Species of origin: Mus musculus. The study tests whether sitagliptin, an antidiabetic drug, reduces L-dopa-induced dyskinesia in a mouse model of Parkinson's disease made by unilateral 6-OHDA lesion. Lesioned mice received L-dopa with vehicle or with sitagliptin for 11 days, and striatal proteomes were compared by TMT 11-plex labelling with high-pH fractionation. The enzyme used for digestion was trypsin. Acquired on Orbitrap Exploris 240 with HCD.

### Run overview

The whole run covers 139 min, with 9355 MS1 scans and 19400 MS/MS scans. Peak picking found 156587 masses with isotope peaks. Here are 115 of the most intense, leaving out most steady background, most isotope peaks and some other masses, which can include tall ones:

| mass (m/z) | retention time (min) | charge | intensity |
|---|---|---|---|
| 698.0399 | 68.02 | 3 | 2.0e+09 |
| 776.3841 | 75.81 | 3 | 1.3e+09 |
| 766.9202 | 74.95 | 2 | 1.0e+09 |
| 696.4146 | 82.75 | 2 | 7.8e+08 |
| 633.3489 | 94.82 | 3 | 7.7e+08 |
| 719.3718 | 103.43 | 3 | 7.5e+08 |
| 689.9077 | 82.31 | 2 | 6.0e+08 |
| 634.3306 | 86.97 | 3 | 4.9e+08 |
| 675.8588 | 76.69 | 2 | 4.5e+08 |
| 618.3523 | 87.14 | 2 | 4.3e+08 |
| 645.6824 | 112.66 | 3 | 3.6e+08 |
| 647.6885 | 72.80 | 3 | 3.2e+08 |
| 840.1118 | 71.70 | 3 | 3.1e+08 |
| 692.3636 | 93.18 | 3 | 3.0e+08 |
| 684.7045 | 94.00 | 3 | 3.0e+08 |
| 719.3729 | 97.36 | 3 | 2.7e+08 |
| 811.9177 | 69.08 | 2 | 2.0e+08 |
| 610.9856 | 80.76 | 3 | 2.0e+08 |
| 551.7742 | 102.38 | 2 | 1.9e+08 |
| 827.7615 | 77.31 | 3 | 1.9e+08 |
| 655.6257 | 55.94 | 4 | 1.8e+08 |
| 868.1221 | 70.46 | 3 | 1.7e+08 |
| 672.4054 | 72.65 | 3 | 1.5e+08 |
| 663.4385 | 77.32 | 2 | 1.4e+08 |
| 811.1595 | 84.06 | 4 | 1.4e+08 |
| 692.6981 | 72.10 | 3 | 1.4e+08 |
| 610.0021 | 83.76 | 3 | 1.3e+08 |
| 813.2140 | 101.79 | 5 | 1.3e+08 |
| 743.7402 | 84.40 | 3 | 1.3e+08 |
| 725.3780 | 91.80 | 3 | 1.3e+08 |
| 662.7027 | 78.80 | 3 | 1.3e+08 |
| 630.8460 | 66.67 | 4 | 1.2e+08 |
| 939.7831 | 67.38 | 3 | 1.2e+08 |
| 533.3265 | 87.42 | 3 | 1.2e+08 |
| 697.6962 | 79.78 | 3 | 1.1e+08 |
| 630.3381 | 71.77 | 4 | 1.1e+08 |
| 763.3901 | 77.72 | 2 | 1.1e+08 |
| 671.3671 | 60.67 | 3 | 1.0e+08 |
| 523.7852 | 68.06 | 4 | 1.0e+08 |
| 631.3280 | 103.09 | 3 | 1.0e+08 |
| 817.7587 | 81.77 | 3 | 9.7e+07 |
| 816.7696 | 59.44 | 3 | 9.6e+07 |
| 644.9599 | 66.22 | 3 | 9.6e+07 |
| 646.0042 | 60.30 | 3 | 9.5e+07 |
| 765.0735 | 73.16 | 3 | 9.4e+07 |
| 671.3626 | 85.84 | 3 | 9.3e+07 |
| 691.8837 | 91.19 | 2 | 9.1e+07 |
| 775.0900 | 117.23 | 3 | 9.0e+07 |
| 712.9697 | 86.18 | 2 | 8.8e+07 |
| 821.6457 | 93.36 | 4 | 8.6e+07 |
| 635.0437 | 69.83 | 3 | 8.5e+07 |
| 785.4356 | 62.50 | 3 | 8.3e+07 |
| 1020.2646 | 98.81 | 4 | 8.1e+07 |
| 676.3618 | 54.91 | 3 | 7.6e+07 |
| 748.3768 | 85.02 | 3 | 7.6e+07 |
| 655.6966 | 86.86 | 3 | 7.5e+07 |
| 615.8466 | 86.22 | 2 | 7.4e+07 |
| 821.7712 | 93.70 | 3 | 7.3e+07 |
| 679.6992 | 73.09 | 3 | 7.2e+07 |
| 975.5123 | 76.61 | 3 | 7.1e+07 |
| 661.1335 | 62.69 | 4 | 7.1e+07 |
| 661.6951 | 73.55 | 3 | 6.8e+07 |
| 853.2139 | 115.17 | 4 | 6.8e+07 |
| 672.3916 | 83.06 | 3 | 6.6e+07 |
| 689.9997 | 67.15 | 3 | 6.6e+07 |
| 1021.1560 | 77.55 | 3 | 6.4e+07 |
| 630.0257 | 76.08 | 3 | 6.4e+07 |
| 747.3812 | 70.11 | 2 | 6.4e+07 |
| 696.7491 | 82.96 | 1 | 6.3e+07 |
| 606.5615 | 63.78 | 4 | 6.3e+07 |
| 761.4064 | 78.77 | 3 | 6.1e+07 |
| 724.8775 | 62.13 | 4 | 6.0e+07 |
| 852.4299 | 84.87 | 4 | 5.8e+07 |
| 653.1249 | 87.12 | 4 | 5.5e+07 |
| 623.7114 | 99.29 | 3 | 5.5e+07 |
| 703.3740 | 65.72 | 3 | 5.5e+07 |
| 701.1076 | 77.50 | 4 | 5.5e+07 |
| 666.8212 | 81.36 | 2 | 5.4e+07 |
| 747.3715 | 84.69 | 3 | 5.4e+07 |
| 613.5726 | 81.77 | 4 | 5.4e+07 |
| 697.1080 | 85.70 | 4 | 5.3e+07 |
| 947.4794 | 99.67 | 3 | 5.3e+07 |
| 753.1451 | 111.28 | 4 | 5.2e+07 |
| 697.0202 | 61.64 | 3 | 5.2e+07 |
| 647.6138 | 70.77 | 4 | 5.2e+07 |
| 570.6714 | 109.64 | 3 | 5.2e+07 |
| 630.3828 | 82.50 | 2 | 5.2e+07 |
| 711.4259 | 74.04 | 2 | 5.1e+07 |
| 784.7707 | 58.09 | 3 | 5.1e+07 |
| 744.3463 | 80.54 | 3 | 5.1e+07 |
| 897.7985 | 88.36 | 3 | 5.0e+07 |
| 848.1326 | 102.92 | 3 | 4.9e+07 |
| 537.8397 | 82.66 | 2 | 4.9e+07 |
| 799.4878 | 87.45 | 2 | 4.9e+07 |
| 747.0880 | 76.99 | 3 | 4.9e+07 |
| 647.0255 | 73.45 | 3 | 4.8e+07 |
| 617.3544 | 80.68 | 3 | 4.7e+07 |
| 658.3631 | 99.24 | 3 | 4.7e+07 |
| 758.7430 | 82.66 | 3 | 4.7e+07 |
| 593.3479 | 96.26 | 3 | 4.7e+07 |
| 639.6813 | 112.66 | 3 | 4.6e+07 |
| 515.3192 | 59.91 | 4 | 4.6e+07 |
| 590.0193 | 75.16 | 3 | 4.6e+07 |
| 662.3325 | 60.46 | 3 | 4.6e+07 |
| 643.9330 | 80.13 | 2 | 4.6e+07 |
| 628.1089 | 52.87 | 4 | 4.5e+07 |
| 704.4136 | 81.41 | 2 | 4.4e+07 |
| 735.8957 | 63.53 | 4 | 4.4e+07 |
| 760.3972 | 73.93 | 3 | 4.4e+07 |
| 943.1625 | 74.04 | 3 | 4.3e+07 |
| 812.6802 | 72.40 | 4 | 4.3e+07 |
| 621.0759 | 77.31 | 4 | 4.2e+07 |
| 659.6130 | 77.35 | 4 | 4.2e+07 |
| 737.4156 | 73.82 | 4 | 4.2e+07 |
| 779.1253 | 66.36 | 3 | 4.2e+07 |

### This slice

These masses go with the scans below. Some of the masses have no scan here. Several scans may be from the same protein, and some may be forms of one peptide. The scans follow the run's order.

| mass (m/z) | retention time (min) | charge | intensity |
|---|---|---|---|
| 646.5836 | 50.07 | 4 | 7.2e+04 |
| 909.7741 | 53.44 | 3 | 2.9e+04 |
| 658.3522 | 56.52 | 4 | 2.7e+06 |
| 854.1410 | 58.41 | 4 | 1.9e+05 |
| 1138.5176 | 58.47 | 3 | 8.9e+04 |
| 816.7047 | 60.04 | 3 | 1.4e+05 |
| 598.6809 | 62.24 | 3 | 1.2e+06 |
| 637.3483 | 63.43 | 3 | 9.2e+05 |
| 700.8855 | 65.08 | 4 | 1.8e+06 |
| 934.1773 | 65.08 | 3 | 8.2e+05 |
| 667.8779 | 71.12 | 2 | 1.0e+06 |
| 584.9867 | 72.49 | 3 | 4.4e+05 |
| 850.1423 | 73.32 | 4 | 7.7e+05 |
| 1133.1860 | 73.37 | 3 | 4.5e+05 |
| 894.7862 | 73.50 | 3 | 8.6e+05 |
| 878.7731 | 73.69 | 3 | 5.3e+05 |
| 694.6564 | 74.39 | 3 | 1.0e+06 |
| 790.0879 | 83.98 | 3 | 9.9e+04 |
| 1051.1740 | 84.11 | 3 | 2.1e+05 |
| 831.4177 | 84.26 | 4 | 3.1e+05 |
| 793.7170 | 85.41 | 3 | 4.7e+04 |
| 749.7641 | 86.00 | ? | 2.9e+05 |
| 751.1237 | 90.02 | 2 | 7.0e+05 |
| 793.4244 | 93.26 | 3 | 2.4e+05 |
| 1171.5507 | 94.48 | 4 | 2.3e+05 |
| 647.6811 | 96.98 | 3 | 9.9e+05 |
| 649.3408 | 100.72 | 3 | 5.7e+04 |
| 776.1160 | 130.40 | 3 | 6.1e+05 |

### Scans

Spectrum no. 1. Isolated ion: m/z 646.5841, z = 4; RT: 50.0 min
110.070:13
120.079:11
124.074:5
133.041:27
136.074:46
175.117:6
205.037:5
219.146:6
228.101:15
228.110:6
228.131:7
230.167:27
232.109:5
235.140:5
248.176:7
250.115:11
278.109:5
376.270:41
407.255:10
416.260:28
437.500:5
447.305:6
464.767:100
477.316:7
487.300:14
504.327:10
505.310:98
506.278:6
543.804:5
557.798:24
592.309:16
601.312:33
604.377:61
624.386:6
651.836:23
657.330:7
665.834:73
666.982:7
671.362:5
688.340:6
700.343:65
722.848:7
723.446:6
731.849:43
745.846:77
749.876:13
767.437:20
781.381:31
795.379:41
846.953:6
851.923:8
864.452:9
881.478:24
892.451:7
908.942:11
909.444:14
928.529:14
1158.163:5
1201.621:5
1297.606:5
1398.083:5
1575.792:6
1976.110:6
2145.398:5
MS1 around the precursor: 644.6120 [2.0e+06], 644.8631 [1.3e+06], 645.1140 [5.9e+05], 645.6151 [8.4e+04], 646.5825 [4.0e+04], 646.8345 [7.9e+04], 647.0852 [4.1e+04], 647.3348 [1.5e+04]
Peptide call: K(tmt)LRGEDGESEC(cam)VINYVEK(tmt)
Confidence: tentative, 60%
Alternative assignments: (tmt)-KLRGEDGESEC(cam)VINYVEK(tmt) (doubtful, 35%)
Protein: Cytosolic 10-formyltetrahydrofolate dehydrogenase (Aldh1l1, Q8R0Y6)
Peak annotations (first sequence):
- 133.04: C(cam) immonium
- 136.07: Y immonium
- 228.13: internal IN
- 230.17: intact tag
- 250.12: internal NY-CO
- 278.11: internal NY
- 376.27: y1+
- 407.26: b5++
- 464.77: b6++
- 487.30: y2-H2O+
- 505.31: y2+
- 557.80: b8++
- 592.31: b9-H2O++
- 601.31: b9++
- 604.38: y3+
- 665.83: b10++
- 745.85: b11++
- 767.44: y4+
- 795.38: b12++
- 851.92: b13++
- 864.45: y5-NH3+
- 881.48: y5+
- 908.94: b14++
- 909.44: b14++ 13C
- 928.53: b6+
- 1201.62: b9+

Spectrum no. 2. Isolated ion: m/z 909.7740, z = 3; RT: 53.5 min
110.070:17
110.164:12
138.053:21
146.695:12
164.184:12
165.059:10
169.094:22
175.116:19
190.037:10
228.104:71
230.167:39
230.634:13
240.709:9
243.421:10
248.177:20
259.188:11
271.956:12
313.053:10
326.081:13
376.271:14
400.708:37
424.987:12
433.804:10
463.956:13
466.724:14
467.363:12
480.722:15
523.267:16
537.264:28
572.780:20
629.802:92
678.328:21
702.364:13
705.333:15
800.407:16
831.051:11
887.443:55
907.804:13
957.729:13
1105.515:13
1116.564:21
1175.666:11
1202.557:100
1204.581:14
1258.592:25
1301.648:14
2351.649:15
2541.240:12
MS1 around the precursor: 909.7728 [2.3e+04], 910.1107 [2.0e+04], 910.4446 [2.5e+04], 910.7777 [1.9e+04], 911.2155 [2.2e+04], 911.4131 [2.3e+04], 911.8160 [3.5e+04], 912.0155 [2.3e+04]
Peptide call: (tmt)-RGNAGDC(cam)LANPAVPW(diox)GQGVEIER
Confidence: fairly confident, 90%
Protein: Glutamate receptor 2 (Gria2, P23819)
Peak annotations:
- 169.09: internal PA
- 175.12: y1+
- 230.17: intact tag
- 400.71: b6++
- 480.72: b7++
- 537.26: b8++
- 572.78: b9++
- 629.80: b10++
- 678.33: b11++
- 702.36: y6+
- 705.33: b12-NH3++
- 800.41: b6+
- 887.44: y8+
- 1105.52: y9+
- 1202.56: y10+
- 1258.59: b10+

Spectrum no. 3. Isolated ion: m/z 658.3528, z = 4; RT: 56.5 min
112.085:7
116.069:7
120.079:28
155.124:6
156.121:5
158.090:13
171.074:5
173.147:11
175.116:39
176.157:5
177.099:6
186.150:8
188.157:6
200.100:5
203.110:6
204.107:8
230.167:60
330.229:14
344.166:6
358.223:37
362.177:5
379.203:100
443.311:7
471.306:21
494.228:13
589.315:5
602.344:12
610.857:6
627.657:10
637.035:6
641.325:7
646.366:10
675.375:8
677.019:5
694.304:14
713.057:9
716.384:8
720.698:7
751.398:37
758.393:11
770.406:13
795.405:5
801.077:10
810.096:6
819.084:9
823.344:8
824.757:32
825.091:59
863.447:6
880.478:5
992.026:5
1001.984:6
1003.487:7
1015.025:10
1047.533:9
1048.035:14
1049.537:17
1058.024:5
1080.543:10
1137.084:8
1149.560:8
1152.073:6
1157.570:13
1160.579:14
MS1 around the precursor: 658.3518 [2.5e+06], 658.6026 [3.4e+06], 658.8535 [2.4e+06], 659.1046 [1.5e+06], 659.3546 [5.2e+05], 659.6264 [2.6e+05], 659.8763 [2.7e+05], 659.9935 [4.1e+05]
Peptide call: (tmt)-QIMGGFK(tmt)ETK(tmt)EAEDGFR
Confidence: confident, 99%
Protein: Protein kinase C and casein kinase substrate in neurons protein 1 (Pacsin1, Q61644)
Peak annotations:
- 112.09: R-NH3 immonium
- 120.08: F immonium
- 158.09: y1-NH3+
- 175.12: y1+
- 230.17: intact tag
- 330.23: a1+
- 358.22: b1+
- 362.18: y3-NH3+
- 379.20: y3+
- 443.31: a2+
- 471.31: b2+
- 494.23: y4+
- 602.34: b3+
- 610.86: b7++
- 641.33: y9++
- 646.37: b11+++
- 675.38: b8++
- 677.02: y14+++
- 694.30: y6+
- 713.06: b13+++
- 716.38: b5+
- 720.70: y15+++
- 751.40: b14+++
- 758.39: y16+++
- 770.41: b15+++
- 823.34: y7+
- 863.45: b6+
- 1015.03: y14++
- 1080.54: y15++
- 1137.08: y16++

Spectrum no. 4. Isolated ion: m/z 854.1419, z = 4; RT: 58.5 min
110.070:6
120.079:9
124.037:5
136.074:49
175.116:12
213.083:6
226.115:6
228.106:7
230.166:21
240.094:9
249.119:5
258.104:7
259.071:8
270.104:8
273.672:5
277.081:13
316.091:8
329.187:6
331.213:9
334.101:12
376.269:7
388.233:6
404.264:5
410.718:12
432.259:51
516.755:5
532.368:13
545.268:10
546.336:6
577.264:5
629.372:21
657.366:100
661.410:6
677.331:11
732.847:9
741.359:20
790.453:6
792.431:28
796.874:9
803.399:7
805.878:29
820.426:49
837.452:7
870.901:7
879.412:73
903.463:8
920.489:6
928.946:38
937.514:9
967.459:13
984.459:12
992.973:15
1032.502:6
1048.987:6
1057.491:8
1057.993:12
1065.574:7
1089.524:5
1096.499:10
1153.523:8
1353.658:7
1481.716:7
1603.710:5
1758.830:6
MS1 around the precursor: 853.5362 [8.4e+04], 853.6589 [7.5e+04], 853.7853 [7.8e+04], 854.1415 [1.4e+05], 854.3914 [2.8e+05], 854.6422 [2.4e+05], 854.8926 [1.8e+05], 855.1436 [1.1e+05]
Peptide call: (tmt)-TTPQYM(ox)EGM(ox)EQVFEQC(cam)QQFEEK(tmt)R
Confidence: confident, 99%
Protein: Protein kinase C and casein kinase substrate in neurons protein 1 (Pacsin1, Q61644)
Peak annotations:
- 120.08: F immonium
- 136.07: Y immonium
- 175.12: y1+
- 226.12: internal PQ
- 230.17: intact tag
- 240.09: internal EQ-H2O
- 258.10: internal EQ
- 259.07: internal M(ox)E-H2O
- 277.08: internal M(ox)E
- 316.09: internal M(ox)EG-H2O
- 331.21: b1+
- 334.10: internal M(ox)EG
- 404.26: a2+
- 432.26: b2+
- 532.37: y2+
- 629.37: a4+
- 657.37: b4+
- 661.41: y3+
- 677.33: y8++
- 732.85: y9-NH3++
- 741.36: y9++
- 790.45: y4+
- 792.43: a5+
- 796.87: y10-H2O++
- 803.40: b5-NH3+
- 805.88: y10++
- 820.43: b5+
- 870.90: y11-NH3++
- 879.41: y11++
- 903.46: b6-CH4SO+
- 920.49: y5-NH3+
- 928.95: y12++
- 937.51: y5+
- 967.46: b6+
- 984.46: y13-NH3++
- 992.97: y13++
- 1032.50: b7-CH4SO+
- 1048.99: y14-NH3++
- 1057.49: y14++
- 1057.99: y14++ 13C
- 1065.57: y6+
- 1089.52: b8-CH4SO+
- 1096.50: b7+
- 1153.52: b8+
- 1353.66: y8+
- 1481.72: y9+

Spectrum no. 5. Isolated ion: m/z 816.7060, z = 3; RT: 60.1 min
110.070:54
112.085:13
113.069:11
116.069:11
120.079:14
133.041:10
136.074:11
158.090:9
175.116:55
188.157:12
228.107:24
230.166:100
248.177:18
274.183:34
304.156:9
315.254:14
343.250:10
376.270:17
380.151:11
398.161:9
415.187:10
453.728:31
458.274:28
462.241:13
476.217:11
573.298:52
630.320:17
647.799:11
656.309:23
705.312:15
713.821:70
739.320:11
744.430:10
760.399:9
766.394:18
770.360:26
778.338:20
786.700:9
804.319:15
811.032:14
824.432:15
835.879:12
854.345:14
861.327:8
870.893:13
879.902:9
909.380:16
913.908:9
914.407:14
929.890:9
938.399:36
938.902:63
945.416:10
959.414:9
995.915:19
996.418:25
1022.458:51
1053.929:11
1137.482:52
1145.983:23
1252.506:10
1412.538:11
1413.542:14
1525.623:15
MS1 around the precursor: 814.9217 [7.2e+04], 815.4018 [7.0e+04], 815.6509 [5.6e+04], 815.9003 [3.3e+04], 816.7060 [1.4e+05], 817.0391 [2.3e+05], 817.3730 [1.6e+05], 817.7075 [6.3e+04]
Peptide call: (tmt)-IDDGHRLC(cam)N(deam)DLMSC(cam)VQER
Confidence: confident, 99%
Protein: Protein kinase C and casein kinase substrate in neurons protein 1 (Pacsin1, Q61644)
Peak annotations:
- 110.07: H immonium
- 112.09: R-NH3 immonium
- 133.04: C(cam) immonium
- 158.09: y1-NH3+
- 175.12: y1+
- 230.17: intact tag
- 304.16: y2+
- 315.25: a1+
- 343.25: b1+
- 415.19: y3-NH3+
- 453.73: b6-NH3++
- 458.27: b2+
- 462.24: b6++
- 573.30: b3+
- 630.32: b4+
- 647.80: b9-NH3++
- 656.31: b9++
- 705.31: b10-NH3++
- 713.82: b10++
- 770.36: b11++
- 778.34: y6+
- 811.03: p-NH3+++
- 835.88: b12++
- 870.89: b13-NH3++
- 909.38: y7+
- 929.89: y15-NH3++
- 938.40: y15++
- 938.90: y15++ 13C
- 959.41: b14++
- 995.92: y16++
- 996.42: y16++ 13C
- 1022.46: y8+
- 1137.48: y9+
- 1252.51: y10+
- 1412.54: y11+
- 1413.54: y11+ 13C
- 1525.62: y12+

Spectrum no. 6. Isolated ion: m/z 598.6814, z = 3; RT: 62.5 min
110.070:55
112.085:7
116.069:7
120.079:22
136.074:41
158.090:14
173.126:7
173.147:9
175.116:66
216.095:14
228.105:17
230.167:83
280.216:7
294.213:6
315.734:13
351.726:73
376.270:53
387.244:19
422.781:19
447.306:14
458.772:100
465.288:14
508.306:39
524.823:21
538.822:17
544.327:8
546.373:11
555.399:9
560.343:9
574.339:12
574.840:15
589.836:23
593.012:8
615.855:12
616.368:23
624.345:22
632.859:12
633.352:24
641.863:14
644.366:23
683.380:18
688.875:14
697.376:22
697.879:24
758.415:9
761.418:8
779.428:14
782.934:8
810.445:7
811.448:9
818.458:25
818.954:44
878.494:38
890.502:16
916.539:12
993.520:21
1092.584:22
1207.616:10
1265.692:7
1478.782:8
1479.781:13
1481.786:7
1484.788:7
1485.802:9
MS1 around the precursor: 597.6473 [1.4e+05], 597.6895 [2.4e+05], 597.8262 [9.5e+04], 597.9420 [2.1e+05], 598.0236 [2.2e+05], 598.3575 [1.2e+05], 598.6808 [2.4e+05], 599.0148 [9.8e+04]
Peptide call: (tmt)-K(tmt)DVDVYSQILR
Confidence: confident, 99%
Protein: Nuclear pore complex protein Nup85 (Nup85, Q8R480)
Peak annotations:
- 112.09: R-NH3 immonium
- 136.07: Y immonium
- 158.09: y1-NH3+
- 175.12: y1+
- 216.10: internal SQ
- 230.17: intact tag
- 294.21: b1++
- 351.73: b2++
- 458.77: b4++
- 508.31: b5++
- 589.84: b6++
- 616.37: y5+
- 624.35: b7-H2O++
- 633.35: b7++
- 697.38: b8++
- 697.88: b8++ 13C
- 761.42: y6-H2O+
- 779.43: y6+
- 878.49: y7+
- 916.54: b4+
- 993.52: y8+
- 1092.58: y9+
- 1207.62: y10+
- 1265.69: b7+

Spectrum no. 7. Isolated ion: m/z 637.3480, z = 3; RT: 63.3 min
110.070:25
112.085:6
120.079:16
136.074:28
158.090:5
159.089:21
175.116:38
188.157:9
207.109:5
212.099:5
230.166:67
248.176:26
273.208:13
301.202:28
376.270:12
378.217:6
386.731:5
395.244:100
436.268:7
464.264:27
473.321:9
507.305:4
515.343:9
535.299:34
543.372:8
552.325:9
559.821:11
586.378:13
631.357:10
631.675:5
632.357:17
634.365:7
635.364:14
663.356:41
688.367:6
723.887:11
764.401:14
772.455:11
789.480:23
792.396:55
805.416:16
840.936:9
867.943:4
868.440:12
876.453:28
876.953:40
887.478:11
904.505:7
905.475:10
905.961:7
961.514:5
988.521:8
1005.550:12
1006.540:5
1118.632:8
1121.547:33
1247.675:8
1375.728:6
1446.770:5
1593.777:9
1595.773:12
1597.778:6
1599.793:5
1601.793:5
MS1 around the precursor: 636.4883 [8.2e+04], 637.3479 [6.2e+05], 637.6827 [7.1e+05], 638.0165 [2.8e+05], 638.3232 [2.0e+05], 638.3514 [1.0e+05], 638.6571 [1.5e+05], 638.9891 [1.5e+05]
Peptide call: (tmt)-AYAQQ(deam)LTDWAK(tmt)R
Confidence: confident, 99%
Protein: Protein kinase C and casein kinase substrate in neurons protein 1 (Pacsin1, Q61644)
Peak annotations:
- 112.09: R-NH3 immonium
- 136.07: Y immonium
- 158.09: y1-NH3+
- 159.09: W immonium
- 175.12: y1+
- 230.17: intact tag
- 273.21: a1+
- 301.20: b1+
- 386.73: y4-NH3++
- 395.24: y4++
- 436.27: a2+
- 464.26: b2+
- 507.31: a3+
- 515.34: y2-NH3+
- 535.30: b3+
- 559.82: y7++
- 586.38: y3-NH3+
- 631.68: p-NH3+++
- 635.36: a4+
- 663.36: b4+
- 688.37: y9++
- 723.89: y10++
- 764.40: a5+
- 772.46: y4-NH3+
- 789.48: y4+
- 792.40: b5+
- 805.42: y11++
- 904.51: y5+
- 905.48: b6+
- 988.52: b7-H2O+
- 1005.55: y6+
- 1118.63: y7+
- 1121.55: b8+
- 1247.68: y8+
- 1375.73: y9+
- 1446.77: y10+

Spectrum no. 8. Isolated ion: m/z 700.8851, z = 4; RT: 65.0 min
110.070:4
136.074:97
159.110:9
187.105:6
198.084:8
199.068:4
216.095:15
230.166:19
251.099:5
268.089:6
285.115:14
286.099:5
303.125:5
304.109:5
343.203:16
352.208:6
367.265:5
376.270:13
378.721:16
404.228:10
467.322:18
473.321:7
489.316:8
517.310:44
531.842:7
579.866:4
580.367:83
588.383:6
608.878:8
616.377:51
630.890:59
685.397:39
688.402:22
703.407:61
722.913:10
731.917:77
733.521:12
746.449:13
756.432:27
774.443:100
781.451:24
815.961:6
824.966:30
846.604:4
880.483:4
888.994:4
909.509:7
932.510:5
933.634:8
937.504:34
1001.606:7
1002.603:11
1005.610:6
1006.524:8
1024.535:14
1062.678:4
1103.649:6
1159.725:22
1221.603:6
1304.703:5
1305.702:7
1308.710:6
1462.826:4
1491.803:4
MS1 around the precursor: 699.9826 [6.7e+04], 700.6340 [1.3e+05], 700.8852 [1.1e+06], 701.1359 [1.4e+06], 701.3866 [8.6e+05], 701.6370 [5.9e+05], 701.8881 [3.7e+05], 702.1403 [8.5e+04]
Peptide call: (tmt)-SSLVSAYSQSVSDTPESIK(tmt)K(tmt)
Confidence: confident, 99%
Protein: Double zinc ribbon and ankyrin repeat-containing protein 1 (Dzank1, Q8C008)
Peak annotations:
- 136.07: Y immonium
- 159.11: internal VS-CO
- 187.11: internal VS
- 198.08: internal SQ-H2O
- 216.10: internal SQ
- 230.17: intact tag
- 251.10: internal YS
- 285.12: internal SQS-H2O
- 286.10: internal SDT-H2O
- 303.13: internal SQS
- 304.11: internal SDT
- 367.27: y2++
- 376.27: y1+
- 404.23: b2+
- 467.32: y4++
- 489.32: a3+
- 517.31: b3+
- 531.84: y5++
- 580.37: y6++
- 588.38: a4+
- 616.38: b4+
- 630.89: y7++
- 685.40: b5-H2O+
- 688.40: y8++
- 703.41: b5+
- 722.91: y9-H2O++
- 731.92: y9++
- 733.52: y2+
- 746.45: a6+
- 756.43: b6-H2O+
- 774.44: b6+
- 781.45: y10++
- 815.96: y11-H2O++
- 824.97: y11++
- 846.60: y3+
- 880.48: y12-NH3++
- 888.99: y12++
- 909.51: a7+
- 932.51: y13++
- 933.63: y4+
- 937.50: b7+
- 1006.52: b8-H2O+
- 1024.54: b8+
- 1062.68: y5+
- 1159.73: y6+
- 1221.60: b10-H2O+
- 1462.83: y9+

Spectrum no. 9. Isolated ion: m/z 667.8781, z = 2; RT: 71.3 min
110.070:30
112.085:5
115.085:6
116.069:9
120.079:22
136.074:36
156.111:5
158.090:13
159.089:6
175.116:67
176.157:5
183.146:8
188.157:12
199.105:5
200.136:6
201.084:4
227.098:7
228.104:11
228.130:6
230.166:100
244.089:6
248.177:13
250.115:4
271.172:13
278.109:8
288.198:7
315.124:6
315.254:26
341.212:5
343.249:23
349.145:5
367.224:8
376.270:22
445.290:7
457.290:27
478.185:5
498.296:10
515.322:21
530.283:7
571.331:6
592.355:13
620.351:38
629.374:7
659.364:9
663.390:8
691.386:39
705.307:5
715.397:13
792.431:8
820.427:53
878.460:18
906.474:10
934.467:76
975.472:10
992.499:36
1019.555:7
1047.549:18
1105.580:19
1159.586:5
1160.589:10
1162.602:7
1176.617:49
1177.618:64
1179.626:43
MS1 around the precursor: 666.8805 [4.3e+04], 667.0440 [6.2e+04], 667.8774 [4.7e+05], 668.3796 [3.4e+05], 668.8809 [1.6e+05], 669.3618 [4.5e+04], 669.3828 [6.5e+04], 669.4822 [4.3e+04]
Peptide call: (tmt)-LNYAENLLR
Confidence: confident, 99%
Protein: Acetoacetyl-CoA synthetase (Aacs, Q9D2R0)
Peak annotations:
- 112.09: R-NH3 immonium
- 136.07: Y immonium
- 158.09: y1-NH3+
- 175.12: y1+
- 200.14: internal NL-CO
- 201.08: internal AE
- 228.13: internal NL
- 230.17: intact tag
- 244.09: internal EN
- 250.12: internal NY-CO
- 271.17: y2-NH3+
- 278.11: internal NY
- 288.20: y2+
- 315.12: internal AEN
- 315.25: a1+
- 341.21: internal NLL
- 343.25: b1+
- 349.15: internal NYA
- 457.29: b2+
- 478.19: internal NYAE
- 498.30: y4-NH3+
- 515.32: y4+
- 592.36: a3+
- 620.35: b3+
- 659.36: p-NH3++
- 663.39: a4+
- 691.39: b4+
- 715.40: y6+
- 792.43: a5+
- 820.43: b5+
- 878.46: y7+
- 906.47: a6+
- 934.47: b6+
- 975.47: y8-NH3+
- 992.50: y8+
- 1019.56: a7+
- 1047.55: b7+

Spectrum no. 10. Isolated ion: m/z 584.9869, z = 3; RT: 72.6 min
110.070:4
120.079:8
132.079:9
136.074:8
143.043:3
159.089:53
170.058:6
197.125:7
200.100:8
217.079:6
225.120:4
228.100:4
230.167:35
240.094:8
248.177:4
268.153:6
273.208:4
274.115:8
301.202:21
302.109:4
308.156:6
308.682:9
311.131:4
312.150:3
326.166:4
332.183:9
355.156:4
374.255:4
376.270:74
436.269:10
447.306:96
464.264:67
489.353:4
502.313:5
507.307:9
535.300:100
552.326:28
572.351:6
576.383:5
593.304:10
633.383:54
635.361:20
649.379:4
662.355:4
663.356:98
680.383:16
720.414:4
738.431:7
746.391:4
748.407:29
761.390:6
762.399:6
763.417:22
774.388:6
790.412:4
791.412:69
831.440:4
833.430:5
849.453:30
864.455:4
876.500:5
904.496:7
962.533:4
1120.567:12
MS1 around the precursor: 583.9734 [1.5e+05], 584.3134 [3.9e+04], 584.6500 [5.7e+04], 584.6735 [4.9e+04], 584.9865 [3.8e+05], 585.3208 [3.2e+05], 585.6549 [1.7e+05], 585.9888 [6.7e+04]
Relative to scan 7, this peptide measures about 157.08 Da lighter. Recurring here: that scan's b1+, b2+, b3+ and b4+.
Peptide call: (tmt)-AYAQQLTDWAK(tmt)
Confidence: confident, 99%
Protein: Protein kinase C and casein kinase substrate in neurons protein 1 (Pacsin1, Q61644)
Peak annotations:
- 136.07: Y immonium
- 159.09: W immonium
- 200.10: internal AQ
- 217.08: internal TD
- 230.17: intact tag
- 273.21: a1+
- 274.12: internal DW-CO
- 301.20: b1+
- 302.11: internal DW
- 308.68: y3-NH3++
- 376.27: y1+
- 436.27: a2+
- 447.31: y2+
- 464.26: b2+
- 507.31: a3+
- 535.30: b3+
- 633.38: y3+
- 635.36: a4+
- 663.36: b4+
- 748.41: y4+
- 763.42: a5+
- 774.39: b5-NH3+
- 791.41: b5+
- 831.44: y5-H2O+
- 849.45: y5+
- 876.50: a6+
- 904.50: b6+
- 962.53: y6+
- 1120.57: b8+

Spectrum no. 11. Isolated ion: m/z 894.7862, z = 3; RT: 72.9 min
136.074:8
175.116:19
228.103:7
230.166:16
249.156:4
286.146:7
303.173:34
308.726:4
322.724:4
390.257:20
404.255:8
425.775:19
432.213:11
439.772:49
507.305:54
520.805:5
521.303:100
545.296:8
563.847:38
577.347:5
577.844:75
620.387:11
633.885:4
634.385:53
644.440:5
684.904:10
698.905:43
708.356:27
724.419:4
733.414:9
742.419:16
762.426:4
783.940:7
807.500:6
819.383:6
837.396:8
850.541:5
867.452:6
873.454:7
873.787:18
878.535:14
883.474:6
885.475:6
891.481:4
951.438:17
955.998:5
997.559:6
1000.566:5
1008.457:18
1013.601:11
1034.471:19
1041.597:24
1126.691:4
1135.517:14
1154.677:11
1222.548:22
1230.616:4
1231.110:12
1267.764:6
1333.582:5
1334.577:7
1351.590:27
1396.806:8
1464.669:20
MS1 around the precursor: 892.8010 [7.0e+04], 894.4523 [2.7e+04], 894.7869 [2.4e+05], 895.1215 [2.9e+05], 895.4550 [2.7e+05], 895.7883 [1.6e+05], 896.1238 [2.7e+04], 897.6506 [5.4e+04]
Peptide call: (tmt)-GK(tmt)YAYLLESTM(ox)NEYIEQR
Confidence: confident, 99%
Protein: Glutamate receptor 2 (Gria2, P23819) (or a close relative)
Peak annotations:
- 136.07: Y immonium
- 175.12: y1+
- 230.17: intact tag
- 286.15: y2-NH3+
- 303.17: y2+
- 322.72: b2++
- 404.26: b3++
- 432.21: y3+
- 439.77: b4++
- 521.30: b5++
- 545.30: y4+
- 577.84: b6++
- 634.39: b7++
- 644.44: b2+
- 698.91: b8++
- 708.36: y5+
- 733.41: b9-H2O++
- 742.42: b9++
- 783.94: b10-H2O++
- 807.50: b3+
- 819.38: y6-H2O+
- 837.40: y6+
- 850.54: a4+
- 873.45: p-CH4SO+++
- 873.79: p-CH4SO+++ 13C
- 878.54: b4+
- 951.44: y7+
- 1013.60: a5+
- 1034.47: y8-CH4SO+
- 1041.60: b5+
- 1126.69: a6+
- 1135.52: y9-CH4SO+
- 1154.68: b6+
- 1222.55: y10-CH4SO+
- 1267.76: b7+
- 1351.59: y11-CH4SO+
- 1396.81: b8+
- 1464.67: y12-CH4SO+

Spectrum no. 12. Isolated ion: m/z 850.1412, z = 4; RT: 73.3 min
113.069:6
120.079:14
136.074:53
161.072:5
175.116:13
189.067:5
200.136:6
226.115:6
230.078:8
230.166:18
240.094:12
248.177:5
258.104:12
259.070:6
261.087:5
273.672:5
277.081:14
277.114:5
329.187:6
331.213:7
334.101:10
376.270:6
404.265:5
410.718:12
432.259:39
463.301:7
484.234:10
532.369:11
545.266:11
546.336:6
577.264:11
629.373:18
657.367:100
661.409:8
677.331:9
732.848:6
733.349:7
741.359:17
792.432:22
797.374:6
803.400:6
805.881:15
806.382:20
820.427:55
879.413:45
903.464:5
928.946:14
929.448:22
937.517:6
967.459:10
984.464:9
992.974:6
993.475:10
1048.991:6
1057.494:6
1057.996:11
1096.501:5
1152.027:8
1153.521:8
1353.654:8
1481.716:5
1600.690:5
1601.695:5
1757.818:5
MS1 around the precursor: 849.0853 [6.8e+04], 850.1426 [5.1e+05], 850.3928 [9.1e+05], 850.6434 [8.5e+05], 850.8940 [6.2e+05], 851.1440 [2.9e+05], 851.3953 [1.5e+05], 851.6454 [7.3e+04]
Compared with scan 4, this peptide measures about 16.00 Da lighter. Shared peaks include scan 4's y8++, y9+, y9++, y10++, y11++, y12++, y13++ and y14++.
Peptide call: (tmt)-TTPQYM(ox)EGMEQVFEQC(cam)QQFEEK(tmt)R
Confidence: confident, 99%
Protein: Protein kinase C and casein kinase substrate in neurons protein 1 (Pacsin1, Q61644)
Peak annotations:
- 120.08: F immonium
- 136.07: Y immonium
- 161.07: internal GM-CO
- 175.12: y1+
- 189.07: internal GM
- 226.12: internal PQ
- 230.17: intact tag
- 240.09: internal EQ-H2O
- 258.10: internal EQ
- 259.07: internal M(ox)E-H2O
- 261.09: internal ME
- 277.08: internal M(ox)E
- 277.11: internal FE
- 331.21: b1+
- 334.10: internal M(ox)EG
- 404.27: a2+
- 432.26: b2+
- 532.37: y2+
- 629.37: a4+
- 657.37: b4+
- 661.41: y3+
- 677.33: y8++
- 732.85: y9-NH3++
- 733.35: y9-NH3++ 13C
- 741.36: y9++
- 792.43: a5+
- 797.37: y10-NH3++
- 803.40: b5-NH3+
- 805.88: y10++
- 806.38: y10++ 13C
- 820.43: b5+
- 879.41: y11++
- 903.46: b6-CH4SO+
- 928.95: y12++
- 929.45: y12++ 13C
- 937.52: y5+
- 967.46: b6+
- 984.46: y13-NH3++
- 992.97: y13++
- 993.48: y13++ 13C
- 1048.99: y14-NH3++
- 1057.49: y14++
- 1058.00: y14++ 13C
- 1096.50: b7+
- 1153.52: b8+
- 1353.65: y8+
- 1481.72: y9+
- 1757.82: y11+

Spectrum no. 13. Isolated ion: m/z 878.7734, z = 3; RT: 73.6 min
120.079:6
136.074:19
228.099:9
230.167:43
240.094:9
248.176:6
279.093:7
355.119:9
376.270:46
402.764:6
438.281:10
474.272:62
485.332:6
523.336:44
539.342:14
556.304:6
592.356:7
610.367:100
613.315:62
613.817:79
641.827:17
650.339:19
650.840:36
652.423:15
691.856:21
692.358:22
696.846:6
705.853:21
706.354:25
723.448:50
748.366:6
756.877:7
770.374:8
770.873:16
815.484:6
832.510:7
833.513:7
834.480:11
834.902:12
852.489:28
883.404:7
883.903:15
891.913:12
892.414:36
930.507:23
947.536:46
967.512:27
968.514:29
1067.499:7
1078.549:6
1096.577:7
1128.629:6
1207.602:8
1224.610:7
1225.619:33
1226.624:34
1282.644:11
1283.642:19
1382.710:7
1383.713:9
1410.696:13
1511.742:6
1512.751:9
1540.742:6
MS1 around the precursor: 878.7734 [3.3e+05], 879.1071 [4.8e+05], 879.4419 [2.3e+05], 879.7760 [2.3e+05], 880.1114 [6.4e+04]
Peptide call: (tmt)-VRALYDYDGQEQDELSFK(tmt)
Confidence: confident, 99%
Protein: Protein kinase C and casein kinase substrate in neurons protein 1 (Pacsin1, Q61644)
Peak annotations:
- 120.08: F immonium
- 136.07: Y immonium
- 230.17: intact tag
- 279.09: internal YD
- 376.27: y1+
- 474.27: b6++
- 485.33: b2+
- 523.34: y2+
- 539.34: b3-NH3+
- 592.36: y3-H2O+
- 610.37: y3+
- 613.32: b8++
- 613.82: b8++ 13C
- 641.83: b9++
- 652.42: b4-NH3+
- 696.85: b10-H2O++
- 705.85: b10++
- 706.35: b10++ 13C
- 723.45: y4+
- 770.37: b11++
- 815.48: b5-NH3+
- 832.51: b5+
- 834.48: y5-H2O+
- 852.49: y5+
- 883.40: b13-NH3++
- 883.90: b13-NH3++ 13C
- 891.91: b13++
- 930.51: b6-NH3+
- 947.54: b6+
- 967.51: y6+
- 968.51: y6+ 13C
- 1078.55: y7-NH3+
- 1207.60: b8-H2O+
- 1224.61: y8+
- 1225.62: b8+
- 1226.62: b8+ 13C
- 1282.64: b9+
- 1382.71: a10+
- 1383.71: a10+ 13C
- 1410.70: b10+

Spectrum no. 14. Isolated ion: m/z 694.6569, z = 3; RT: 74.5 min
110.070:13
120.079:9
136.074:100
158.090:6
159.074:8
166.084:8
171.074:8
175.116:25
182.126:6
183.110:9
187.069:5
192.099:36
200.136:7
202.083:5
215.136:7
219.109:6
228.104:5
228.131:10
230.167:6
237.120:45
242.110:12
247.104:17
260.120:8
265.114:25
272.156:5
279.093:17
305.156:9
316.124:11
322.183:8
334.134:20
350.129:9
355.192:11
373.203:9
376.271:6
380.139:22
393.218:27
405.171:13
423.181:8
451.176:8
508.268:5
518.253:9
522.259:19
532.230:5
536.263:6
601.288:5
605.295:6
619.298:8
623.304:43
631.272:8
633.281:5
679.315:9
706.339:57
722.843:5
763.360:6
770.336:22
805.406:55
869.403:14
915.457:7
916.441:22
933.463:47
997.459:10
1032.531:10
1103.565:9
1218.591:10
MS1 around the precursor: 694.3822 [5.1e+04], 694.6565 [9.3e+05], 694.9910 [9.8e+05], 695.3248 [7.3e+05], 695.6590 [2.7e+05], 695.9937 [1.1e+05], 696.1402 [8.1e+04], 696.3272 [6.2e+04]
Peptide call: YTSALTYDAVQVM(ox)TEAFR
Confidence: confident, 99%
Protein: Glutamate receptor 2 (Gria2, P23819)
Peak annotations:
- 120.08: F immonium
- 136.07: Y immonium
- 158.09: y1-NH3+
- 159.07: internal SA
- 175.12: y1+
- 187.07: internal DA
- 200.14: internal VQ-CO
- 215.14: internal LT
- 219.11: internal AF
- 228.13: internal VQ
- 237.12: a2+
- 242.11: internal TSA-H2O
- 247.10: b2-H2O+
- 260.12: internal TSA
- 265.11: b2+
- 272.16: internal SAL
- 279.09: internal YD
- 305.16: y2-NH3+
- 322.18: y2+
- 334.13: b3-H2O+
- 350.13: internal YDA
- 373.20: internal TSAL
- 380.14: internal TYD
- 393.22: y3+
- 405.17: b4-H2O+
- 423.18: b4+
- 451.18: internal TYDA
- 508.27: a5+
- 518.25: b5-H2O+
- 522.26: y4+
- 536.26: b5+
- 605.30: y5-H2O+
- 619.30: b6-H2O+
- 623.30: y5+
- 633.28: y11-NH3++
- 706.34: y6-CH4SO+
- 770.34: y6+
- 805.41: y7-CH4SO+
- 869.40: y7+
- 933.46: y8-CH4SO+
- 997.46: y8+
- 1032.53: y9-CH4SO+
- 1103.57: y10-CH4SO+
- 1218.59: y11-CH4SO+

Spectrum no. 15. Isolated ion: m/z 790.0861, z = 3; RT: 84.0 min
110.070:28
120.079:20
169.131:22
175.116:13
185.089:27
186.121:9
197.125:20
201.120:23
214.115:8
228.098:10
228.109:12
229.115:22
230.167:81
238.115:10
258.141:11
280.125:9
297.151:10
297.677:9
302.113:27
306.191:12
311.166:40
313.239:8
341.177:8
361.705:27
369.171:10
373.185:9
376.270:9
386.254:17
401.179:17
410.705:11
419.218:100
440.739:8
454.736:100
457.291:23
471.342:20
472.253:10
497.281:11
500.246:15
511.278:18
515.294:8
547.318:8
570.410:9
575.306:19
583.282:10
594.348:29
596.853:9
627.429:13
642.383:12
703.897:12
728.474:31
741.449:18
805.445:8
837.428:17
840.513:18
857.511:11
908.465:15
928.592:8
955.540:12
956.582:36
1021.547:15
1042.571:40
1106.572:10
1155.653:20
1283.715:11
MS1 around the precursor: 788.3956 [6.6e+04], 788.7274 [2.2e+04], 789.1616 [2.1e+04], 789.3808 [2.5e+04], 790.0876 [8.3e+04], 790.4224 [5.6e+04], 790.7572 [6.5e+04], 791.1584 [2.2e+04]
Peptide call: (tmt)-VQHQDALQISDVVM(ox)ASLLR
Confidence: confident, 99%
Protein: Importin subunit beta-1 (Kpnb1, P70168)
Peak annotations:
- 110.07: H immonium
- 175.12: y1+
- 230.17: intact tag
- 297.68: b3++
- 361.71: b4++
- 410.71: b5-NH3++
- 419.22: b5++
- 454.74: b6++
- 457.29: b2+
- 511.28: b7++
- 575.31: b8++
- 594.35: b3+
- 642.38: y6-CH4SO+
- 741.45: y7-CH4SO+
- 805.45: y7+
- 837.43: b5+
- 840.51: y8-CH4SO+
- 908.47: b6+
- 955.54: y9-CH4SO+
- 1021.55: b7+
- 1042.57: y10-CH4SO+
- 1106.57: y10+
- 1155.65: y11-CH4SO+
- 1283.72: y12-CH4SO+

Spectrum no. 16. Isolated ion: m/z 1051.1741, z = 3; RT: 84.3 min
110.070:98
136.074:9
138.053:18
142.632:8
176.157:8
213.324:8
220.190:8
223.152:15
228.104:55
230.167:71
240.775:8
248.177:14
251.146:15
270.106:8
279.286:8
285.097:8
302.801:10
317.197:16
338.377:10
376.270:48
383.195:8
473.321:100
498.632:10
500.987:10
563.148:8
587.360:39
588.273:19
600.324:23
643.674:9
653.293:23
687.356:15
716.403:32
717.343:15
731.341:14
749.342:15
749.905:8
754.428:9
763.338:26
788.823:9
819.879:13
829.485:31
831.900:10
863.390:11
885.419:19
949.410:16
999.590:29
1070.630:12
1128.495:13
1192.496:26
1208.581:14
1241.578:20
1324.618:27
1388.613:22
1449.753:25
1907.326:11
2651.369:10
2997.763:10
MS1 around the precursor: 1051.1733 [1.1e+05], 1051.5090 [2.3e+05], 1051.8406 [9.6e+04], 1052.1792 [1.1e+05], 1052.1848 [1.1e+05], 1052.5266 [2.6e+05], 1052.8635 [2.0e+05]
Peptide call: (tmt)-SPWSM(ox)DENLM(ox)HISYEAGILENPK(tmt)
Confidence: confident, 99%
Protein: Argininosuccinate synthase (Ass1, P16460)
Peak annotations:
- 110.07: H immonium
- 136.07: Y immonium
- 223.15: internal HI-CO
- 230.17: intact tag
- 251.15: internal HI
- 285.10: internal M(ox)H
- 317.20: b1+
- 376.27: y1+
- 473.32: y2+
- 587.36: y3+
- 600.32: b3+
- 687.36: b4+
- 716.40: y4+
- 829.49: y5+
- 885.42: b6-CH4SO+
- 949.41: b6+
- 999.59: y7+
- 1070.63: y8+
- 1128.50: b8-CH4SO+
- 1192.50: b8+
- 1241.58: b9-CH4SO+
- 1388.61: b22++
- 1449.75: y11+

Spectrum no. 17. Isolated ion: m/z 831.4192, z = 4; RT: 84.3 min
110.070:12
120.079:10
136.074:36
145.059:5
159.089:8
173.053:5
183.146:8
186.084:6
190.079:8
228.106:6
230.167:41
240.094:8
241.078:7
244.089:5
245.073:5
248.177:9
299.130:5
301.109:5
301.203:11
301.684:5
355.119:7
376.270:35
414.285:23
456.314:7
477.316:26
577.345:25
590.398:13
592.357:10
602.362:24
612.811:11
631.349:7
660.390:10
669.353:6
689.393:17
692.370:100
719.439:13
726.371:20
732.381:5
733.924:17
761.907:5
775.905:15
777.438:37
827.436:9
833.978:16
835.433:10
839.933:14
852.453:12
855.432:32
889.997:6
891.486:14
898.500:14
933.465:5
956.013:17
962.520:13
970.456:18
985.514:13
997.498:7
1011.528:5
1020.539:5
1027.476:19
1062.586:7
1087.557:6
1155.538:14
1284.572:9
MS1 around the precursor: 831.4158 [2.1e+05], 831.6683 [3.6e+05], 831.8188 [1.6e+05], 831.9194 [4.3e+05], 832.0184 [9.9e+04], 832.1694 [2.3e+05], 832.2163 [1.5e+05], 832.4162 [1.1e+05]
Peptide call: (tmt)-ALYDYDGQEQDELSFK(tmt)AGDELTK(tmt)
Confidence: confident, 99%
Protein: Protein kinase C and casein kinase substrate in neurons protein 1 (Pacsin1, Q61644)
Peak annotations:
- 120.08: F immonium
- 136.07: Y immonium
- 145.06: internal DG-CO
- 173.05: internal DG
- 186.08: internal GQ
- 230.17: intact tag
- 244.09: internal QD
- 245.07: internal DE
- 301.11: internal DGQ
- 301.20: b1+
- 376.27: y1+
- 414.29: b2+
- 477.32: y2+
- 577.35: b3+
- 590.40: y3+
- 592.36: internal SFK(tmt)
- 660.39: y8++
- 692.37: b4+
- 719.44: y4+
- 733.92: y9++
- 777.44: y10++
- 827.44: a5+
- 833.98: y11++
- 855.43: b5+
- 891.49: y6+
- 898.50: y12++
- 956.01: y13++
- 962.52: y7+
- 970.46: b6+
- 1011.53: y14-NH3++
- 1027.48: b7+
- 1155.54: b8+
- 1284.57: b9+

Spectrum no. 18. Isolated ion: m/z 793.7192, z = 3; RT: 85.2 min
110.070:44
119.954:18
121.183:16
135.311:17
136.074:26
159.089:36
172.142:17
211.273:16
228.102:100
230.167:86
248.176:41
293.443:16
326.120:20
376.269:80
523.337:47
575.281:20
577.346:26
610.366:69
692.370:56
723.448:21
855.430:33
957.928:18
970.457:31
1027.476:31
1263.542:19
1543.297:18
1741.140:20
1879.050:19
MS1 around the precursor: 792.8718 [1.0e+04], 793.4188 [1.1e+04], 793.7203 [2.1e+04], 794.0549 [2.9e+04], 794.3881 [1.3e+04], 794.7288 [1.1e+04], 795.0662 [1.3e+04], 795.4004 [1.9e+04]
Relative to scan 13, the neutral mass is about 255.16 Da lighter. Recurring here: that scan's y1+, y2+, y3+ and y4+. Shifted by that mass: scan 13's b5+ to 577.35 (b3+ here), b6+ to 692.37 (b4+ here), b8+ to 970.46 (b6+ here), b9+ to 1027.48 (b7+ here).
Peptide call: (tmt)-ALYDYDGQEQDELSFK(tmt)
Confidence: confident, 99%
Protein: Protein kinase C and casein kinase substrate in neurons protein 1 (Pacsin1, Q61644)
Peak annotations:
- 136.07: Y immonium
- 230.17: intact tag
- 376.27: y1+
- 523.34: y2+
- 577.35: b3+
- 610.37: y3+
- 692.37: b4+
- 723.45: y4+
- 855.43: b5+
- 970.46: b6+
- 1027.48: b7+

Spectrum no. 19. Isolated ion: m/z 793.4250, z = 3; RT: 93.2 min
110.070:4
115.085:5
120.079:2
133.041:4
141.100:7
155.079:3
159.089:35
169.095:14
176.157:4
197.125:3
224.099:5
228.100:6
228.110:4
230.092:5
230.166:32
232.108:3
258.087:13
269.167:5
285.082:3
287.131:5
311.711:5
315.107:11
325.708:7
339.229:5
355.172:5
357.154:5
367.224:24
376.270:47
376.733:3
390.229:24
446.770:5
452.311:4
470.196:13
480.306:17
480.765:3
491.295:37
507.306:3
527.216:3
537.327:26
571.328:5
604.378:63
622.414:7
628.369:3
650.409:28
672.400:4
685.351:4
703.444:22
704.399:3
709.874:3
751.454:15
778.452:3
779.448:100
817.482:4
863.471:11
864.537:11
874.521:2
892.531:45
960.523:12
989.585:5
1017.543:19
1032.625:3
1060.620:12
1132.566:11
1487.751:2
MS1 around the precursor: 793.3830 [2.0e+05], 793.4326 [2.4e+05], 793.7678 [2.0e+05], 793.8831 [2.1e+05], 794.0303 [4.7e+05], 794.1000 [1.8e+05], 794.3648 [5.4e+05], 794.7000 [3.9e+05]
Peptide call: (tmt)-HLGLEIPAWDGPC(cam)VLDK(tmt)
Confidence: confident, 99%
Protein: NAD-dependent protein deacylase sirtuin-6 (Sirt6, P59941)
Peak annotations:
- 110.07: H immonium
- 133.04: C(cam) immonium
- 141.10: internal PA-CO
- 155.08: internal GP
- 159.09: W immonium
- 169.10: internal PA
- 230.09: internal PC(cam)-CO
- 230.17: intact tag
- 258.09: internal PC(cam)
- 269.17: b3++
- 315.11: internal GPC(cam)
- 325.71: b4++
- 339.23: a1+
- 355.17: internal PAW
- 357.15: internal PC(cam)V
- 367.22: b1+
- 376.27: y1+
- 390.23: b5++
- 446.77: b6++
- 452.31: a2+
- 470.20: internal PAWD
- 480.31: b2+
- 480.77: y6++
- 491.30: y2+
- 527.22: internal PAWDG
- 537.33: b3+
- 604.38: y3+
- 622.41: a4+
- 650.41: b4+
- 703.44: y4+
- 709.87: b11++
- 751.45: a5+
- 779.45: b5+
- 863.47: y5+
- 864.54: a6+
- 874.52: b6-H2O+
- 892.53: b6+
- 960.52: y6+
- 989.59: b7+
- 1017.54: y7+
- 1032.63: a8+
- 1060.62: b8+
- 1132.57: y8+

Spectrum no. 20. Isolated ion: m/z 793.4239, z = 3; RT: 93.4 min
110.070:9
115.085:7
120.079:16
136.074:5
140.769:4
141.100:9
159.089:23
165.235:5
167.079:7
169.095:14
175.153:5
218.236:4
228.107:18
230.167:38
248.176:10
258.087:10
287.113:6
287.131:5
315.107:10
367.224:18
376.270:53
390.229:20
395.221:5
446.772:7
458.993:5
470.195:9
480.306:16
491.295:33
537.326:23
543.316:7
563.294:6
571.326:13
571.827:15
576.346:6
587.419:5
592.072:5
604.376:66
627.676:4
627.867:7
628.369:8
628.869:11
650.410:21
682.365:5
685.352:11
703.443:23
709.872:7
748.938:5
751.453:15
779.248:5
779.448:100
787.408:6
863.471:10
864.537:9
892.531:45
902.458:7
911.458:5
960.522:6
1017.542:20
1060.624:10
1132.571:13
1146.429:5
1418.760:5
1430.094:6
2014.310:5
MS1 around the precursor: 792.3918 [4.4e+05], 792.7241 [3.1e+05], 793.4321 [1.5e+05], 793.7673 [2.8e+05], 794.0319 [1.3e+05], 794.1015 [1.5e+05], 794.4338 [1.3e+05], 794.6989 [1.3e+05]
Same precursor as scan 19 and at about the same time. The peaks in common include that scan's y1+, y2+, y3+, y4+, y5+, y6+, y7+ and y8+.
Peptide call: (tmt)-HLGLEIPAWDGPC(cam)VLDK(tmt)
Confidence: confident, 99%
Protein: NAD-dependent protein deacylase sirtuin-6 (Sirt6, P59941)
Peak annotations:
- 110.07: H immonium
- 141.10: internal PA-CO
- 159.09: W immonium
- 169.10: internal PA
- 230.17: intact tag
- 258.09: internal PC(cam)
- 315.11: internal GPC(cam)
- 367.22: b1+
- 376.27: y1+
- 390.23: b5++
- 446.77: b6++
- 470.20: internal PAWD
- 480.31: b2+
- 491.30: y2+
- 537.33: b3+
- 604.38: y3+
- 650.41: b4+
- 703.44: y4+
- 709.87: b11++
- 751.45: a5+
- 779.45: b5+
- 863.47: y5+
- 864.54: a6+
- 892.53: b6+
- 960.52: y6+
- 1017.54: y7+
- 1060.62: b8+
- 1132.57: y8+

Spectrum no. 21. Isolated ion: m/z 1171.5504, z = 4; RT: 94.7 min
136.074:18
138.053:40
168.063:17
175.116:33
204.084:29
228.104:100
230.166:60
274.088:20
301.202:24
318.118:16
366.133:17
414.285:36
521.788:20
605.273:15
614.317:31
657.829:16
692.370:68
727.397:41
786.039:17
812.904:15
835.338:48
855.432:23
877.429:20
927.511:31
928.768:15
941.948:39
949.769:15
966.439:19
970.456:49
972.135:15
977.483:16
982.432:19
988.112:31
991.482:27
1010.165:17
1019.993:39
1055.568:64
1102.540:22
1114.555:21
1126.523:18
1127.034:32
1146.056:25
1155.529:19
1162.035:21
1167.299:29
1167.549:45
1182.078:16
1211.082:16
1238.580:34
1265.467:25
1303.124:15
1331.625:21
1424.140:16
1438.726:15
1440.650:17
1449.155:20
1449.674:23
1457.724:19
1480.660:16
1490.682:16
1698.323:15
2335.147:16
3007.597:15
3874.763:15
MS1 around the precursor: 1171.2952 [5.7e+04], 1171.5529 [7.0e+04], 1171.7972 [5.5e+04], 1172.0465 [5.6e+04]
Peptide call: (tmt)-ALYDYDGQEQDELSFK(tmt)AGDELTK(tmt)LGEEDEQGWC(cam)R as its M+1 isotope
Confidence: fairly confident, 85%
Alternative assignments: something else (doubtful, 15%)
Protein: Protein kinase C and casein kinase substrate in neurons protein 1 (Pacsin1, Q61644)
Peak annotations:
- 136.07: Y immonium
- 175.12: y1+
- 230.17: intact tag
- 301.20: b1+
- 318.12: y2-NH3+
- 414.29: b2+
- 692.37: b4+
- 835.34: y6+
- 855.43: b5+
- 970.46: b6+
- 1155.53: b8+
- 1265.47: y10+

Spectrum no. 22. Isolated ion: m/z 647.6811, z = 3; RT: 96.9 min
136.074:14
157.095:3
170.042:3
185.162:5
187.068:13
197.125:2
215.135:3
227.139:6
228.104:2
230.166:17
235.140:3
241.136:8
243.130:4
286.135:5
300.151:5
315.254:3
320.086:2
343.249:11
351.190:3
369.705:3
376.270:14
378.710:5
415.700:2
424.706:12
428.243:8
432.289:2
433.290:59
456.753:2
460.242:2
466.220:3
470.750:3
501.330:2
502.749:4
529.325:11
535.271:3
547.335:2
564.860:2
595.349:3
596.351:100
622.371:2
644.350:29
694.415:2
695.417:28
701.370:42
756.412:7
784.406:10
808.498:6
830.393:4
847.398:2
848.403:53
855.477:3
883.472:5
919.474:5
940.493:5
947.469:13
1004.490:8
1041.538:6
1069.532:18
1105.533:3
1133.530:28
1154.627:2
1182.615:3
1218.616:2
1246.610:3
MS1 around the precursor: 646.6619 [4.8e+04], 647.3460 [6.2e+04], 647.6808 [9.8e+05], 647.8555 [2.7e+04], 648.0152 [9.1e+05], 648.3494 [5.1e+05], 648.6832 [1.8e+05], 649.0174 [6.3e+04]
Peptide call: (tmt)-IWN(deam)GM(ox)VGELVYGK(tmt)
Confidence: confident, 99%
Protein: Glutamate receptor 2 (Gria2, P23819) (or a close relative)
Peak annotations:
- 136.07: Y immonium
- 157.10: internal VG
- 187.07: internal GE
- 215.14: internal EL-CO
- 230.17: intact tag
- 243.13: internal EL
- 286.14: internal VGE
- 300.15: internal GEL
- 315.25: a1+
- 320.09: internal N(deam)GM(ox)
- 343.25: b1+
- 376.27: y1+
- 433.29: y2+
- 501.33: a2+
- 529.33: b2+
- 596.35: y3+
- 644.35: b3+
- 695.42: y4+
- 701.37: b4+
- 784.41: b5-CH4SO+
- 808.50: y5+
- 830.39: b5-H2O+
- 848.40: b5+
- 883.47: b6-CH4SO+
- 919.47: a6+
- 940.49: b7-CH4SO+
- 947.47: b6+
- 1004.49: b7+
- 1069.53: b8-CH4SO+
- 1105.53: a8+
- 1133.53: b8+
- 1182.62: b9-CH4SO+
- 1218.62: a9+
- 1246.61: b9+

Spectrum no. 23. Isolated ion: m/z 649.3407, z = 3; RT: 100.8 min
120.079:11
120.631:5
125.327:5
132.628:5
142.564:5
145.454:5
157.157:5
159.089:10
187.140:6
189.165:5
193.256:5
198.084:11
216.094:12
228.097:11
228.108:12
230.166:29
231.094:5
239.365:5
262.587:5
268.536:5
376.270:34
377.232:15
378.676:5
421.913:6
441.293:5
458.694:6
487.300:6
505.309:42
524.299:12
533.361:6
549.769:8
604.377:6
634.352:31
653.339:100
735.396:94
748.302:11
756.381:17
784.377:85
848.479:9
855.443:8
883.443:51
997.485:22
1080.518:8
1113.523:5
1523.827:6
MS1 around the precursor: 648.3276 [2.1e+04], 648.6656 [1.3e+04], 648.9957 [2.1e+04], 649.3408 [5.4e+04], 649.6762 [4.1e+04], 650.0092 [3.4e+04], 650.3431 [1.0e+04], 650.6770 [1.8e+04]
Peptide call: (tmt)-FFEMVNTITEEK(tmt)
Confidence: confident, 99%
Protein: Mitogen-activated protein kinase kinase kinase 5 (Map3k5, O35099)
Peak annotations:
- 120.08: F immonium
- 198.08: internal NT-H2O
- 216.09: internal NT
- 230.17: intact tag
- 231.09: internal TE
- 376.27: y1+
- 377.23: b1+
- 487.30: y2-H2O+
- 505.31: y2+
- 524.30: b2+
- 634.35: y3+
- 653.34: b3+
- 735.40: y4+
- 756.38: a4+
- 784.38: b4+
- 848.48: y5+
- 855.44: a5+
- 883.44: b5+
- 997.49: b6+
- 1080.52: b7-H2O+

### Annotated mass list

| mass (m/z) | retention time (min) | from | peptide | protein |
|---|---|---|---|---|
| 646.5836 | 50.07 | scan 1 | K(tmt)LRGEDGESEC(cam)VINYVEK(tmt) (site uncertain) | Aldh1l1 |
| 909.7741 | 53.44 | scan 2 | (tmt)-RGNAGDC(cam)LANPAVPW(diox)GQGVEIER | Gria2 |
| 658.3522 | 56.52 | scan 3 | (tmt)-QIMGGFK(tmt)ETK(tmt)EAEDGFR | Pacsin1 |
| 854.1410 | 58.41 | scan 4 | (tmt)-TTPQYM(ox)EGM(ox)EQVFEQC(cam)QQFEEK(tmt)R | Pacsin1 |
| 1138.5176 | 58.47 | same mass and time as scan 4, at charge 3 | (tmt)-TTPQYM(ox)EGM(ox)EQVFEQC(cam)QQFEEK(tmt)R | Pacsin1 |
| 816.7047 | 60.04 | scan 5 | (tmt)-IDDGHRLC(cam)N(deam)DLMSC(cam)VQER | Pacsin1 |
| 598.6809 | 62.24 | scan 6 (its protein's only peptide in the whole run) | (tmt)-K(tmt)DVDVYSQILR | Nup85 (rests on one peptide) |
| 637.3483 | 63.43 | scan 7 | (tmt)-AYAQQ(deam)LTDWAK(tmt)R | Pacsin1 |
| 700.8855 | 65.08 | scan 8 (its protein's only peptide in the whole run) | (tmt)-SSLVSAYSQSVSDTPESIK(tmt)K(tmt) | Dzank1 (rests on one peptide) |
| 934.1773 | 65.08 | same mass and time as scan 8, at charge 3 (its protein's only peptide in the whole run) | (tmt)-SSLVSAYSQSVSDTPESIK(tmt)K(tmt) | Dzank1 (rests on one peptide) |
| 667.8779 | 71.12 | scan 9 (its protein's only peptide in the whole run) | (tmt)-LNYAENLLR | Aacs (rests on one peptide) |
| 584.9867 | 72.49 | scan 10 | (tmt)-AYAQQLTDWAK(tmt) | Pacsin1 |
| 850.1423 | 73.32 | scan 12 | (tmt)-TTPQYM(ox)EGMEQVFEQC(cam)QQFEEK(tmt)R | Pacsin1 |
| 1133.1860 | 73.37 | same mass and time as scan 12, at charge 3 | (tmt)-TTPQYM(ox)EGMEQVFEQC(cam)QQFEEK(tmt)R | Pacsin1 |
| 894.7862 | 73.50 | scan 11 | (tmt)-GK(tmt)YAYLLESTM(ox)NEYIEQR | Gria2 (or a close relative) |
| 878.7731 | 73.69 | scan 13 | (tmt)-VRALYDYDGQEQDELSFK(tmt) | Pacsin1 |
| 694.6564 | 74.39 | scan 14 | YTSALTYDAVQVM(ox)TEAFR | Gria2 |
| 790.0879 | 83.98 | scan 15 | (tmt)-VQHQDALQISDVVM(ox)ASLLR | Kpnb1 |
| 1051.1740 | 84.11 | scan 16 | (tmt)-SPWSM(ox)DENLM(ox)HISYEAGILENPK(tmt) | Ass1 |
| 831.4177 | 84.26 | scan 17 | (tmt)-ALYDYDGQEQDELSFK(tmt)AGDELTK(tmt) | Pacsin1 |
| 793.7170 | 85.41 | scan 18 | (tmt)-ALYDYDGQEQDELSFK(tmt) | Pacsin1 |
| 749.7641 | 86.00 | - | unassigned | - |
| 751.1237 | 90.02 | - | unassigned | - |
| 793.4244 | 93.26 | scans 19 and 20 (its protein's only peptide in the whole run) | (tmt)-HLGLEIPAWDGPC(cam)VLDK(tmt) | Sirt6 (rests on one peptide) |
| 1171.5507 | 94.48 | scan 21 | (tmt)-ALYDYDGQEQDELSFK(tmt)AGDELTK(tmt)LGEEDEQGWC(cam)R as its M+1 isotope | Pacsin1 |
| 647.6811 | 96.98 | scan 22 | (tmt)-IWN(deam)GM(ox)VGELVYGK(tmt) | Gria2 (or a close relative) |
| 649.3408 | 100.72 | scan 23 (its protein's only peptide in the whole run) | (tmt)-FFEMVNTITEEK(tmt) | Map3k5 (rests on one peptide) |
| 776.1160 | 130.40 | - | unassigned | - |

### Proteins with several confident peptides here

- Scans 2, 11, 14 and 22: 4 peptides of Glutamate receptor 2 (Gria2, P23819). These scans cover residues 295-312, 324-346, 480-492 and 719-736 of its 883 residues. 2 of the peptides could also come from a close relative.
- Scans 3, 4, 5, 7, 10, 12, 13, 17, 18 and 21: 9 peptides of Protein kinase C and casein kinase substrate in neurons protein 1 (Pacsin1, Q61644). These scans cover residues 29-46, 52-63, 121-137, 216-238 and 387-422 of its 441 residues.